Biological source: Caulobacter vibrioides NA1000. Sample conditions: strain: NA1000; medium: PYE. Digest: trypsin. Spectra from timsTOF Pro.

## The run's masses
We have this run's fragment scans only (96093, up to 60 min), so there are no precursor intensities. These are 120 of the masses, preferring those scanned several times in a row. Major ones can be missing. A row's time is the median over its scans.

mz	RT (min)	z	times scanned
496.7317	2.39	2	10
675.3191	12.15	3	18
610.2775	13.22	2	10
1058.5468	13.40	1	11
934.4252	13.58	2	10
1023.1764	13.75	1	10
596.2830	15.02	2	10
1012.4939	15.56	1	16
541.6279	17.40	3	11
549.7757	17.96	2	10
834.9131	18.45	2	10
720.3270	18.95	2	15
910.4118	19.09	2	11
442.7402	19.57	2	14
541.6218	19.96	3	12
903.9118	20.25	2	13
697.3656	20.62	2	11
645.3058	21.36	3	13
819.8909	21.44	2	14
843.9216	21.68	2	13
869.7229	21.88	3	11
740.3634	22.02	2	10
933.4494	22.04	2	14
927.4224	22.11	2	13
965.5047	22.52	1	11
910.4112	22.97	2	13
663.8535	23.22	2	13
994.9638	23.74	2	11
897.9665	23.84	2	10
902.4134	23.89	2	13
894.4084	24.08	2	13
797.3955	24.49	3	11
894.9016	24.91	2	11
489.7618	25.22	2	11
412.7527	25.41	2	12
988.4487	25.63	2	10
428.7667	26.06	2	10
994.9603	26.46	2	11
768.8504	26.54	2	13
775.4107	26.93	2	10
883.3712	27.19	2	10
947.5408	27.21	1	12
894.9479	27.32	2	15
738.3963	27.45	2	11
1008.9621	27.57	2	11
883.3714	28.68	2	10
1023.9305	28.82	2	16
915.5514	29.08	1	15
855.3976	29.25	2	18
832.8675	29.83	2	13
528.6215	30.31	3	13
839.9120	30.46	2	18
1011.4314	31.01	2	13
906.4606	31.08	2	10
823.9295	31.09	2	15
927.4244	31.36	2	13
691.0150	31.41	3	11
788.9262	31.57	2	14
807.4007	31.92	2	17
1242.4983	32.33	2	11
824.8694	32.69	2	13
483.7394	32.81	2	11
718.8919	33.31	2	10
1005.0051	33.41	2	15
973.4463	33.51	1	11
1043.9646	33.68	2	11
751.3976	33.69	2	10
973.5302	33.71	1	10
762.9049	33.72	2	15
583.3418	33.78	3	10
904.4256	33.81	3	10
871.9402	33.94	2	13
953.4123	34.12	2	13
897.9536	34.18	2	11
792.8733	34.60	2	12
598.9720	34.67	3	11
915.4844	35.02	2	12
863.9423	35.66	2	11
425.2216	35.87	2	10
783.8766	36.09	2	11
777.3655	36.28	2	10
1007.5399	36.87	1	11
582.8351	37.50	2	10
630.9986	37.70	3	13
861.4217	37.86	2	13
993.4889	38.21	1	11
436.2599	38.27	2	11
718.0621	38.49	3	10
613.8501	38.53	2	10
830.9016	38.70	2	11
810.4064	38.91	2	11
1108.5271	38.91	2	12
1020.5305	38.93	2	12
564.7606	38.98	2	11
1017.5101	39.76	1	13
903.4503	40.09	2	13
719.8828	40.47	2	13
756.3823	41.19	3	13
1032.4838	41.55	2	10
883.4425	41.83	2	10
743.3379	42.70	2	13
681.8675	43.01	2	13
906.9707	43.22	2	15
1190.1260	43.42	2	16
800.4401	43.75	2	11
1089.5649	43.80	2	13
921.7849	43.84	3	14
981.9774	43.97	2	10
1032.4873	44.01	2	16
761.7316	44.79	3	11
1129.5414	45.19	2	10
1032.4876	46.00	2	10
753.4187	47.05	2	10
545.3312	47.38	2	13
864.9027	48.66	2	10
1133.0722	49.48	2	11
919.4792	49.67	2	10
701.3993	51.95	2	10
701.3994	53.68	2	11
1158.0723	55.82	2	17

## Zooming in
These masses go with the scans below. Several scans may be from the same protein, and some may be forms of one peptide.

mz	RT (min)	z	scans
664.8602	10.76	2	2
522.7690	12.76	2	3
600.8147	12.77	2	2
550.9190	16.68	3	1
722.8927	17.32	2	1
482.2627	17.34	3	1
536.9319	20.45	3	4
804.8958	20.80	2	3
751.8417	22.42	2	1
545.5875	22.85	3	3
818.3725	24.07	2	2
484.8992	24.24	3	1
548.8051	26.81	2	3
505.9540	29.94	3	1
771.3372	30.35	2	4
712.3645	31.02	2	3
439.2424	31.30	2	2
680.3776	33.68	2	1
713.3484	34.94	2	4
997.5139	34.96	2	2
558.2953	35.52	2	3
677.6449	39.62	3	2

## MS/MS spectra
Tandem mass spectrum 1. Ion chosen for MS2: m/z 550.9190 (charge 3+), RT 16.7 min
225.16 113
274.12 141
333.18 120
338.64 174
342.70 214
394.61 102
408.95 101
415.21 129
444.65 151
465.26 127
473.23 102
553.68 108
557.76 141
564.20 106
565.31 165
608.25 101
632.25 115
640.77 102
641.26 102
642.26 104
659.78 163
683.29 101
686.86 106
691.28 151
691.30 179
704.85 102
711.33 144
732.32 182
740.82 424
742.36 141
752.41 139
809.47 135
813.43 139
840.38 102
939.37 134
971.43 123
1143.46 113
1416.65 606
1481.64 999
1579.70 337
Candidate peptides: {"AVVTHGFTM(+15.99)DENGEK": 0.99}
Protein: Isoleucine--tRNA ligase (ileS, Q9AAA5)
Interpreted peaks: y3 333.18 | b6 565.31 | y11-NH3++ 632.25 | y11++ 640.77 | b12++ 659.78 | y6 691.28 | y13++ 740.82 | b8 813.43 | y8 939.37 | y10 1143.46 | y14 1579.70

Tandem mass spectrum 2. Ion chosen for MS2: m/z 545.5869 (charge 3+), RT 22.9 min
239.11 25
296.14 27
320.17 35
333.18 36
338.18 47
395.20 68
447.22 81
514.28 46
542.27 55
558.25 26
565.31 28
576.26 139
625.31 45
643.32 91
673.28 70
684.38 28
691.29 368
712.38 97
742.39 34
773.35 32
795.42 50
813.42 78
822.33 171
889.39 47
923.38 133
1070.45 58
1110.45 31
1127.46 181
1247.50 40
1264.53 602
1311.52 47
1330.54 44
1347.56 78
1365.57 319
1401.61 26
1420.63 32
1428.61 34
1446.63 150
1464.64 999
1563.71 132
Relative to scan 1, the neutral mass is about 16.00 Da lighter. Shared peaks include scan 1's b6, b8, y3 and y6. Shifted by that mass: that scan's y8 to 923.38, y10 to 1127.46, y14 to 1563.71.
Candidate peptides: {"AVVTHGFTMDENGEK": 0.99}
Protein: Isoleucine--tRNA ligase (ileS, Q9AAA5)
Interpreted peaks: internal TH 239.11 | internal THG 296.14 | internal VTH-H2O 320.17 | y3 333.18 | internal VTH 338.18 | internal VTHG 395.20 | y4 447.22 | y5-H2O 558.25 | b6 565.31 | y5 576.26 | y6-H2O 673.28 | a7 684.38 | y6 691.29 | b7 712.38 | y14-H2O++ 773.35 | b8-H2O 795.42 | b8 813.42 | y7 822.33 | y8 923.38 | y9 1070.45 | y10 1127.46 | y11-NH3 1247.50 | y11 1264.53 | y12-H2O 1347.56 | y12 1365.57 | y13-H2O 1446.63 | y13 1464.64 | y14 1563.71

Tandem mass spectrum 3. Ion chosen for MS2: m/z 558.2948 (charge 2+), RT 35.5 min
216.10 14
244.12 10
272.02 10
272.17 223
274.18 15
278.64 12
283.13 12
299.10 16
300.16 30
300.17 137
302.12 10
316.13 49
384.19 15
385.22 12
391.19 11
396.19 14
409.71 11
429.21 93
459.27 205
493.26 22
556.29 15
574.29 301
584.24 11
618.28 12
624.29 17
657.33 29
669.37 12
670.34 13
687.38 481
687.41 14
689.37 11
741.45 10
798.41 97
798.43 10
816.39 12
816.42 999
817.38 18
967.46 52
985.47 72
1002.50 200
Candidate peptides: {"LWELDGQVR": 0.99}
Protein: Isoleucine--tRNA ligase (ileS, Q9AAA5)
Interpreted peaks: a2 272.17 | y2 274.18 | y5-H2O++ 278.64 | b2 300.17 | internal WE 316.13 | y3-NH3 385.22 | b3 429.21 | y4 459.27 | y5-H2O 556.29 | y5 574.29 | b5 657.33 | y6-H2O 669.37 | y6-NH3 670.34 | y6 687.38 | y7-H2O 798.41 | y7 816.42 | y8-NH3 985.47 | y8 1002.50

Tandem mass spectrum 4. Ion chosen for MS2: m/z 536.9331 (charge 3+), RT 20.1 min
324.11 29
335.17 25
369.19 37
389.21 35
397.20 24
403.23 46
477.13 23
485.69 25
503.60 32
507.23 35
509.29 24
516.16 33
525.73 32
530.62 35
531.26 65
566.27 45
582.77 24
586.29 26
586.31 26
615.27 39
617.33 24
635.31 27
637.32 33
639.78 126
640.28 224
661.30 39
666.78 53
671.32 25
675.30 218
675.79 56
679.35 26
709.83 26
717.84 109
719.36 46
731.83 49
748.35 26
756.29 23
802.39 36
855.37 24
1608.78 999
Candidate peptides: {"RDSLYC(+57.02)DRPDALK": 0.90}
Protein: Isoleucine--tRNA ligase (ileS, Q9AAA5)
Interpreted peaks: precursor-NH3+++ 531.26 | b5 635.31 | b10++ 639.78 | b11-NH3++ 666.78 | b11++ 675.30 | y12-H2O++ 717.84 | b12++ 731.83 | precursor 1608.78

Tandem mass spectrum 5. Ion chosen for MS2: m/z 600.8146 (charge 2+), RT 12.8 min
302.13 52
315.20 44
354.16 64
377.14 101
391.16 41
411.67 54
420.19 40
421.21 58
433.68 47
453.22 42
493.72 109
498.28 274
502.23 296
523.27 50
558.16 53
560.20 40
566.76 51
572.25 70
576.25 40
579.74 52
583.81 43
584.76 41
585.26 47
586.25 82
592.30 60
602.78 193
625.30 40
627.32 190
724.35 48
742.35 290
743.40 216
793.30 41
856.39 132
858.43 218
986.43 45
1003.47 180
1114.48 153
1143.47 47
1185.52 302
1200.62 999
Candidate peptides: {"GVSVDPNKAEGK": 0.60}
Protein: Isoleucine--tRNA ligase (ileS, Q9AAA5), if the peptide is right
Interpreted peaks: y8-NH3++ 421.21 | precursor-NH3++ 592.30 | y7 743.40 | y8 858.43 | precursor 1200.62

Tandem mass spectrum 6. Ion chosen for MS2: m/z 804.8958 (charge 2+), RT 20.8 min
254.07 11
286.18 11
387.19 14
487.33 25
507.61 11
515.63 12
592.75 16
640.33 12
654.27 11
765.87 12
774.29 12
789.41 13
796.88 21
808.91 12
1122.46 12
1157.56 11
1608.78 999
Candidate peptides: {"DSLYC(+57.02)DRPDALKR": 0.60}
Protein: Isoleucine--tRNA ligase (ileS, Q9AAA5), if the peptide is right
Interpreted peaks: y2-NH3 286.18 | y4 487.33 | b9 1122.46 | precursor 1608.78

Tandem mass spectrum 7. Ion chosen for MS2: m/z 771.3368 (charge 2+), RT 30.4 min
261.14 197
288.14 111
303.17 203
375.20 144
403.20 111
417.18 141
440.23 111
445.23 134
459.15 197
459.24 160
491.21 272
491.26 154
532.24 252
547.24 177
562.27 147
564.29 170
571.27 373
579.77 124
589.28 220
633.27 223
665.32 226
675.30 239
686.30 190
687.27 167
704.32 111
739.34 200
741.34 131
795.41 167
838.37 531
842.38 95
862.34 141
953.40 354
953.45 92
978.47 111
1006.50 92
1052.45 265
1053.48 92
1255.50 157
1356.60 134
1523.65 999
Candidate peptides: {"WTAMVDYQEDQR": 0.99}
Protein: Isoleucine--tRNA ligase (ileS, Q9AAA5)
Interpreted peaks: b2 288.14 | y2 303.17 | internal TAMV 403.20 | y4 547.24 | b5-H2O 571.27 | b5 589.28 | y5 675.30 | b6-H2O 686.30 | b6 704.32 | y6 838.37 | y7 953.40 | y8 1052.45

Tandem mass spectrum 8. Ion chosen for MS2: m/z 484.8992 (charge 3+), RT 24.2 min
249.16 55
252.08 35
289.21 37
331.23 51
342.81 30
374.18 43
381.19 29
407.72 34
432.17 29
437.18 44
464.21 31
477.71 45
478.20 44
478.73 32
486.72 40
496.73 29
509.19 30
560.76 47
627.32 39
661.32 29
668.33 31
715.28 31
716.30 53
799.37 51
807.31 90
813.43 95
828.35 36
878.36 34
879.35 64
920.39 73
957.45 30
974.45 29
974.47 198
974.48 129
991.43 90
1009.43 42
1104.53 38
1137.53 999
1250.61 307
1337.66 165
Candidate peptides: {"DSLYC(+57.02)DRPDALK": 0.99}
Protein: Isoleucine--tRNA ligase (ileS, Q9AAA5)
Interpreted peaks: y3 331.23 | y7++ 407.72 | internal C(+57.02)DR 432.17 | y9-NH3++ 560.76 | y8-NH3 957.45 | y8 974.47 | y9 1137.53 | y10 1250.61 | y11 1337.66

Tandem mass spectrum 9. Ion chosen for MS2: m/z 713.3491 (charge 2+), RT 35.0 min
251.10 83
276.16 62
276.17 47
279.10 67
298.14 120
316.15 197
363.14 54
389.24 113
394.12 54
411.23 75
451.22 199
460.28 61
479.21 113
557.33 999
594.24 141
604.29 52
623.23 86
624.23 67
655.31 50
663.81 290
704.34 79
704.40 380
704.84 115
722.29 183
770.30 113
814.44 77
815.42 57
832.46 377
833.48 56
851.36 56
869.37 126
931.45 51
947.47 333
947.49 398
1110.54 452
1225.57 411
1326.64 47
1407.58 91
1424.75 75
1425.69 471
Candidate peptides: {"VTDYDQFPALEK": 0.99}
Protein: Isoleucine--tRNA ligase (ileS, Q9AAA5)
Interpreted peaks: internal DY-CO 251.10 | y2 276.16 | internal DY 279.10 | b3-H2O 298.14 | b3 316.15 | y3 389.24 | internal DYD 394.12 | a4 451.22 | y4 460.28 | b4 479.21 | y5 557.33 | b5 594.24 | y10-H2O++ 604.29 | y11-NH3++ 655.31 | y11++ 663.81 | precursor-H2O++ 704.34 | y6 704.40 | precursor-NH3++ 704.84 | b6 722.29 | y7-H2O 814.44 | y7-NH3 815.42 | y7 832.46 | b7-H2O 851.36 | b7 869.37 | y8 947.49 | y9 1110.54 | y10 1225.57 | y11 1326.64 | precursor 1425.69

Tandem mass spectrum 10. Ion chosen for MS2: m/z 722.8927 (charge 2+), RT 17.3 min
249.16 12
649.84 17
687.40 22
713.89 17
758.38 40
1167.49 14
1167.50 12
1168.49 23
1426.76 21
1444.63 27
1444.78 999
Candidate peptides: {"SRGNTIEPQTITK": 0.60}
Protein: Isoleucine--tRNA ligase (ileS, Q9AAA5), if the peptide is right
Interpreted peaks: b12++ 649.84 | y6 687.40 | precursor-H2O++ 713.89 | b7 758.38 | precursor 1444.78

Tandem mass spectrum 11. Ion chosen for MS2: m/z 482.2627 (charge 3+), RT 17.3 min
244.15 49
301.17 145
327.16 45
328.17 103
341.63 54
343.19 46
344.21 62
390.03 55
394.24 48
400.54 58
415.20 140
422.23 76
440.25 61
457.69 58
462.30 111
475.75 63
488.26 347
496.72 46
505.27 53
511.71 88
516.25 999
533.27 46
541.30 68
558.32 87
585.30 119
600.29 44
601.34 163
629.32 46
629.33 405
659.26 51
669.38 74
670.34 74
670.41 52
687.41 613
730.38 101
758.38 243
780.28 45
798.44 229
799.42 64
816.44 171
Candidate peptides: {"SRGNTIEPQTITK": 0.90}
Protein: Isoleucine--tRNA ligase (ileS, Q9AAA5)
Interpreted peaks: y6++ 344.21 | b4 415.20 | y4 462.30 | a5 488.26 | b5 516.25 | internal PQTIT 541.30 | a6 601.34 | b6 629.33 | y6-H2O 669.38 | y6 687.41 | a7 730.38 | b7 758.38 | y7-H2O 798.44 | y7-NH3 799.42 | y7 816.44

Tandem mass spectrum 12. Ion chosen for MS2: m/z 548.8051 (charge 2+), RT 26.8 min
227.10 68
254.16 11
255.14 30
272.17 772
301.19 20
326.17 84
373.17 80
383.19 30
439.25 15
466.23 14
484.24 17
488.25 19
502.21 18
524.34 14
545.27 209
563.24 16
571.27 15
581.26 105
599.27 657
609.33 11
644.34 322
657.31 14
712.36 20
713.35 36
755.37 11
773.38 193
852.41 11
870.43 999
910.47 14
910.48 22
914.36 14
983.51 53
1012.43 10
Candidate peptides: {"ILPEVGTDPR": 0.99}
Protein: Isoleucine--tRNA ligase (ileS, Q9AAA5)
Interpreted peaks: internal PE 227.10 | y2-NH3 255.14 | y2 272.17 | internal PEV 326.17 | internal VGTD 373.17 | internal PEVG 383.19 | internal LPEV 439.25 | internal PEVGT 484.24 | y4 488.25 | y5 545.27 | internal PEVGTD 599.27 | y6 644.34 | y7-H2O 755.37 | y7 773.38 | y8-H2O 852.41 | y8 870.43 | y9 983.51

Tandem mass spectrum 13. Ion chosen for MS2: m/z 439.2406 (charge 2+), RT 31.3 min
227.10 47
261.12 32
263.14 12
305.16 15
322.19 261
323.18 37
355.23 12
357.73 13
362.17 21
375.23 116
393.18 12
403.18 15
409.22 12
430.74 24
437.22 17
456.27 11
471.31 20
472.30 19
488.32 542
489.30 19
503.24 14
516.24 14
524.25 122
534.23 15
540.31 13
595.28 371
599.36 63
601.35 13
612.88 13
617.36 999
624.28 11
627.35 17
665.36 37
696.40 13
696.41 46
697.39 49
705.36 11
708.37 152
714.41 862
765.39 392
Candidate peptides: {"YPELSLR": 0.99}
Protein: Isoleucine--tRNA ligase (ileS, Q9AAA5)
Interpreted peaks: internal PE 227.10 | b2 261.12 | a3 362.17 | y3 375.23 | y4 488.32 | b4 503.24 | internal PELSL 540.31 | y5 617.36 | y6-H2O 696.41 | y6-NH3 697.39 | y6 714.41
Likely interfering peptide: LGLASDFR (2+), giving y2 322.19 | b4 355.23 | y4 524.25 | y5 595.28 | y6 708.37 | y7 765.39

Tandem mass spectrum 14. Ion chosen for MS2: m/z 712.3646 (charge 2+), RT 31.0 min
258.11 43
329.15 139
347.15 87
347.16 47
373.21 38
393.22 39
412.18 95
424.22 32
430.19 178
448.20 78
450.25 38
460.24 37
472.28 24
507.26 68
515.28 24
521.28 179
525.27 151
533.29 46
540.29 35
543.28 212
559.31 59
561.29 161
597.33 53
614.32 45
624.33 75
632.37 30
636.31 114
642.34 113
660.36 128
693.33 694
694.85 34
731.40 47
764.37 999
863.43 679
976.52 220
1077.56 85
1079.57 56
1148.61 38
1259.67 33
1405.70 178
Candidate peptides: {"TSSATLVAGDAGAFR": 0.99}
Protein: Isoleucine--tRNA ligase (ileS, Q9AAA5)
Interpreted peaks: b3-H2O 258.11 | b4-H2O 329.15 | b4 347.16 | internal SATL 373.21 | y3 393.22 | b5-H2O 430.19 | b5 448.20 | y4 450.25 | y5 521.28 | a6 533.29 | b6-H2O 543.28 | b6 561.29 | a7 632.37 | y6 636.31 | b7-H2O 642.34 | b7 660.36 | y7 693.33 | b8 731.40 | y8 764.37 | y9 863.43 | y10 976.52 | y11 1077.56 | y12 1148.61

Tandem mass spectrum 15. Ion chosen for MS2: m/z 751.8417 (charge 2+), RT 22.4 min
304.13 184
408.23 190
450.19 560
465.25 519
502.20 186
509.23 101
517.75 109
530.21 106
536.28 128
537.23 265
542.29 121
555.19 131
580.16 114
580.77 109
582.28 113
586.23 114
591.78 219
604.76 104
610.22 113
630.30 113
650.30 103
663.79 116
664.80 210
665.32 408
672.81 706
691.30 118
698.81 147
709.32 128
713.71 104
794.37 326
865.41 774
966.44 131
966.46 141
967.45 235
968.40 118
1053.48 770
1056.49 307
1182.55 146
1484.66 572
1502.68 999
Candidate peptides: {"ASYQSTAEEAGGFGK": 0.99}
Protein: Uncharacterized protein (CCNA_03297, A0A0H3CCY1)
Interpreted peaks: b3-H2O 304.13 | y4 408.23 | y5 465.25 | a5 509.23 | y6 536.28 | b5 537.23 | y12-H2O++ 582.28 | y13-H2O++ 663.79 | y7 665.32 | y13++ 672.81 | b7 709.32 | y8 794.37 | y9 865.41 | y10 966.46 | y11 1053.48 | precursor 1502.68

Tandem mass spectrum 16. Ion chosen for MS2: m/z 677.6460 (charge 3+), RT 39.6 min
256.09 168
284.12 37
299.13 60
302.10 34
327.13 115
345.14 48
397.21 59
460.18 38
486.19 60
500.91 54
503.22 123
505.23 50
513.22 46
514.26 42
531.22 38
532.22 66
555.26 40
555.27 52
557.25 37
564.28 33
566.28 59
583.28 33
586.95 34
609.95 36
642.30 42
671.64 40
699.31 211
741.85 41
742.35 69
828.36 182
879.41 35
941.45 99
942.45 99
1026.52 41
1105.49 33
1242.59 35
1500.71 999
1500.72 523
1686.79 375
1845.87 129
Candidate peptides: {"ADSAWPADLYLEGSDQHR": 0.90}
Protein: Isoleucine--tRNA ligase (ileS, Q9AAA5)
Interpreted peaks: b3-H2O 256.09 | b4-H2O 327.13 | b4 345.14 | internal PADL 397.21 | internal DSAW 460.18 | a5 503.22 | b5-H2O 513.22 | b5 531.22 | y4 555.26 | y5 642.30 | precursor-H2O+++ 671.64 | b7 699.31 | y13-H2O++ 741.85 | y13-NH3++ 742.35 | y7 828.36 | y15++ 879.41 | y8 941.45 | y8 isotope 942.45 | y13 1500.71 | y14 1686.79

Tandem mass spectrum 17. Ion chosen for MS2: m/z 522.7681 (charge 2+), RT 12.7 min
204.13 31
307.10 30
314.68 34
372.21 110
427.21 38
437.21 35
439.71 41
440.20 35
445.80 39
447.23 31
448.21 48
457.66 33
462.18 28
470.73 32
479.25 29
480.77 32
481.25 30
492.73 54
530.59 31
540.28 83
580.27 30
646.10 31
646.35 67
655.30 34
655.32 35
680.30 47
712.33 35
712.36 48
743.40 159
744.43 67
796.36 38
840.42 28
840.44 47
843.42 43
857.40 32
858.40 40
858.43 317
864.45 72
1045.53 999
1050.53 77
Candidate peptides: {"SVDPNKAEGK": 0.99}
Protein: Isoleucine--tRNA ligase (ileS, Q9AAA5)
Interpreted peaks: y2 204.13 | y6-H2O++ 314.68 | y7++ 372.21 | y9-NH3++ 470.73 | y9++ 479.25 | internal PNKAE 540.28 | y6 646.35 | b7 712.36 | y7 743.40 | y8-H2O 840.42 | y8 858.43

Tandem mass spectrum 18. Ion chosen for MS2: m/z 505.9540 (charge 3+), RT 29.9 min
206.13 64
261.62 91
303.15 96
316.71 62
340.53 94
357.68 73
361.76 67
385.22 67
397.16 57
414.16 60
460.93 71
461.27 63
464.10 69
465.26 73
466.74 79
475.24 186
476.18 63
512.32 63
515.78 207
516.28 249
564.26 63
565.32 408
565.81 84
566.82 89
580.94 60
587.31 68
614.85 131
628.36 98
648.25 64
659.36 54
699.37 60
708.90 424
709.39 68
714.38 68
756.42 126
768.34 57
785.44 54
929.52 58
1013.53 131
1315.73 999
Candidate peptides: {"VTSVVTGALEVERR": 0.90}
Protein: Isoleucine--tRNA ligase (ileS, Q9AAA5)
Interpreted peaks: internal VER 385.22 | y8++ 465.26 | y9++ 515.78 | y9++ isotope 516.28 | y10++ 565.32 | y11++ 614.85 | y13++ 708.90 | y8 929.52 | y9-NH3 1013.53 | y12 1315.73

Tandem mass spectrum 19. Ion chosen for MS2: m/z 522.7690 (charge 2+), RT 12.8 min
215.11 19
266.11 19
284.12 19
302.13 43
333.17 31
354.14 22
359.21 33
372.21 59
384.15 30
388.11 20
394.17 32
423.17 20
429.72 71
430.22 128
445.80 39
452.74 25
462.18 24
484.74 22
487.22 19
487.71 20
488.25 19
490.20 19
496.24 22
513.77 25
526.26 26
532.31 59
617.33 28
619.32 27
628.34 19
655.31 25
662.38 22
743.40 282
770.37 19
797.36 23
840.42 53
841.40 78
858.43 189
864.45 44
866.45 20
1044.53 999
The same precursor as scan 17 and at about the same time. The peaks in common include scan 17's y7, y7++ and y8.
Candidate peptides: {"SVDPNKAEGK": 0.99}
Protein: Isoleucine--tRNA ligase (ileS, Q9AAA5)
Interpreted peaks: b3-H2O 284.12 | b3 302.13 | y3 333.17 | y7++ 372.21 | y8++ 429.72 | precursor-H2O++ 513.77 | y5 532.31 | y6-H2O 628.34 | y7 743.40 | y8-H2O 840.42 | b8 841.40 | y8 858.43 | precursor 1044.53

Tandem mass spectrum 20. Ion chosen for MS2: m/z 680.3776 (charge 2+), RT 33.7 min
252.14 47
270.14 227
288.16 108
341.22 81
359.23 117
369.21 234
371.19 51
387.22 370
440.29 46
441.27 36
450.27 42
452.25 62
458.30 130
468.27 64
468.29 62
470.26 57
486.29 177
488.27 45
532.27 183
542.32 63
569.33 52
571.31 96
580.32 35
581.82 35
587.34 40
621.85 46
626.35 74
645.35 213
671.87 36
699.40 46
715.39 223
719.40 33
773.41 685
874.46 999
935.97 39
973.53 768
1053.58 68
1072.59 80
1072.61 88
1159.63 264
Candidate peptides: {"VTSVVTGALEVER": 0.99}
Protein: Isoleucine--tRNA ligase (ileS, Q9AAA5)
Interpreted peaks: b3-H2O 270.14 | b3 288.16 | a4 359.23 | b4-H2O 369.21 | internal GALE 371.19 | b4 387.22 | a5 458.30 | b5-H2O 468.29 | b5 486.29 | y4 532.27 | b6-H2O 569.33 | y11-H2O++ 571.31 | y11++ 580.32 | b6 587.34 | b7-H2O 626.35 | y5 645.35 | precursor-NH3++ 671.87 | b8 715.39 | y7 773.41 | y8 874.46 | y9 973.53 | y10 1072.61 | y11 1159.63

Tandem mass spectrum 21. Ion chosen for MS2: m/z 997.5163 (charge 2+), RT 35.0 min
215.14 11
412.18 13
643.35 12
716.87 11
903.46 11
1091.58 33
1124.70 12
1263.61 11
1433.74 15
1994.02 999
Candidate peptides: {"TSSATLVAGDAGAFRVDEVK": 0.60}
Protein: Isoleucine--tRNA ligase (ileS, Q9AAA5), if the peptide is right
Interpreted peaks: b10 903.46 | y10 1091.58 | y14 1433.74 | precursor 1994.02

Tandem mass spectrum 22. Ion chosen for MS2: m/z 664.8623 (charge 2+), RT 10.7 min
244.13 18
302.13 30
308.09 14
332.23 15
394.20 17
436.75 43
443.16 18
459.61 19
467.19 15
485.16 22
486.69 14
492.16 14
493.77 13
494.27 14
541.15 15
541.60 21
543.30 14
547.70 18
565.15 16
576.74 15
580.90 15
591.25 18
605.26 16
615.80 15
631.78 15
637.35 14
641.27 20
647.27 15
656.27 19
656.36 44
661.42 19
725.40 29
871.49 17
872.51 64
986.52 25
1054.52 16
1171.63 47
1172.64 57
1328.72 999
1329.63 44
Candidate peptides: {"GVSVDPNKAEGKK": 0.90}
Protein: Isoleucine--tRNA ligase (ileS, Q9AAA5)
Interpreted peaks: b3 244.13 | y3 332.23 | y9++ 493.77 | y9++ isotope 494.27 | y10++ 543.30 | precursor-NH3++ 656.36 | y8 871.49 | y9 986.52 | b11 1054.52 | y11 1172.64 | precursor 1328.72

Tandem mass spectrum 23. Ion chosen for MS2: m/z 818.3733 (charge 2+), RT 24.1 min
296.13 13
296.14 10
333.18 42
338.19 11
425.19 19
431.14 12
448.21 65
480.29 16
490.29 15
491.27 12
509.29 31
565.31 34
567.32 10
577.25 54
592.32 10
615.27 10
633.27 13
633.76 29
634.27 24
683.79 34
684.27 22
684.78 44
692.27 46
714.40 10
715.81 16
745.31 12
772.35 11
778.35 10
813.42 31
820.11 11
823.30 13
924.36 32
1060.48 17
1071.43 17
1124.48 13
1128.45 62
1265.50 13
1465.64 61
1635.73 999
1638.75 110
Relative to scan 2, this peptide measures about 0.99 Da heavier. Recurring here: that scan's b6, b8 and y3. Shifted by that mass: scan 2's y4 to 448.21, y5 to 577.25, y6 to 692.27, y7 to 823.30, y8 to 924.36.
Candidate peptides: {"AVVTHGFTMDEN(+0.98)GEK": 0.99}
Protein: Isoleucine--tRNA ligase (ileS, Q9AAA5)
Interpreted peaks: internal THG 296.14 | y3 333.18 | internal EN(+0.98)GE 431.14 | y4 448.21 | b6 565.31 | y5 577.25 | y11++ 633.27 | y12++ 683.79 | y6 692.27 | b14++ 745.31 | b8 813.42 | y7 823.30 | y8 924.36 | y9 1071.43 | y10 1128.45 | y11 1265.50 | y13 1465.64 | precursor 1635.73

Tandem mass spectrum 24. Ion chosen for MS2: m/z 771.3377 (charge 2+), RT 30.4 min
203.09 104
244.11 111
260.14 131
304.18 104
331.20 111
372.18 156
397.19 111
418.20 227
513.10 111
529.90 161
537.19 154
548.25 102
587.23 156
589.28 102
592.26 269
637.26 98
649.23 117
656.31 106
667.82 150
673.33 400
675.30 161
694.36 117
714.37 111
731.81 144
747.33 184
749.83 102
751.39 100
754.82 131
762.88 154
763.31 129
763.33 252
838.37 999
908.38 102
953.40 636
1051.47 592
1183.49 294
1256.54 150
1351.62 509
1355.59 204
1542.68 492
Same precursor as scan 7 and at about the same time. Recurring here: that scan's b5, y5, y6 and y7.
Candidate peptides: {"WTAMVDYQEDQR": 0.99}
Protein: Isoleucine--tRNA ligase (ileS, Q9AAA5)
Interpreted peaks: a2 260.14 | y3 418.20 | b5 589.28 | y9++ 592.26 | y5 675.30 | y6 838.37 | y7 953.40 | y9 1183.49 | y11 1355.59

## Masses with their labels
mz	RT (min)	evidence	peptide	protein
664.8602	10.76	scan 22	GVSVDPNKAEGKK	ileS
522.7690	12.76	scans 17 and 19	SVDPNKAEGK	ileS
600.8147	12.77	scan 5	GVSVDPNKAEGK (uncertain)	ileS, if the peptide is right
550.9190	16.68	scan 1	AVVTHGFTM(+15.99)DENGEK	ileS
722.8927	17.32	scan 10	SRGNTIEPQTITK (uncertain)	ileS, if the peptide is right
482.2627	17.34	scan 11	SRGNTIEPQTITK	ileS
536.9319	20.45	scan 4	RDSLYC(+57.02)DRPDALK	ileS
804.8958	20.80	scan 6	DSLYC(+57.02)DRPDALKR (uncertain)	ileS, if the peptide is right
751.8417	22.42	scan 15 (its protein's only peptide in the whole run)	ASYQSTAEEAGGFGK	Uncharacterized protein (A0A0H3CCY1) (rests on one peptide)
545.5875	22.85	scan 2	AVVTHGFTMDENGEK	ileS
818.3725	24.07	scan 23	AVVTHGFTMDEN(+0.98)GEK	ileS
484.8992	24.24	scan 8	DSLYC(+57.02)DRPDALK	ileS
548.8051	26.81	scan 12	ILPEVGTDPR	ileS
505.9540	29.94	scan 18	VTSVVTGALEVERR	ileS
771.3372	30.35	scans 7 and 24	WTAMVDYQEDQR	ileS
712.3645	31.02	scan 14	TSSATLVAGDAGAFR	ileS
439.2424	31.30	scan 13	YPELSLR	ileS
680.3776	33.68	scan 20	VTSVVTGALEVER	ileS
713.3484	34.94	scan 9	VTDYDQFPALEK	ileS
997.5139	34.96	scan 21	TSSATLVAGDAGAFRVDEVK (uncertain)	ileS, if the peptide is right
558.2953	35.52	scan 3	LWELDGQVR	ileS
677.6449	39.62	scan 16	ADSAWPADLYLEGSDQHR	ileS

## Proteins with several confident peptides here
- Scans 1, 2, 3, 4, 7, 8, 9, 11, 12, 13, 14, 16, 17, 18, 19, 20, 22, 23 and 24: 15 peptides of Isoleucine--tRNA ligase (ileS, Q9AAA5). These scans cover residues 590-607, 628-642, 646-658, 668-679, 715-726, 732-740, 772-784, 852-865, 901-915, 921-933 and 940-956 of its 969 residues. Scans 5, 6, 10 and 21 may belong here too.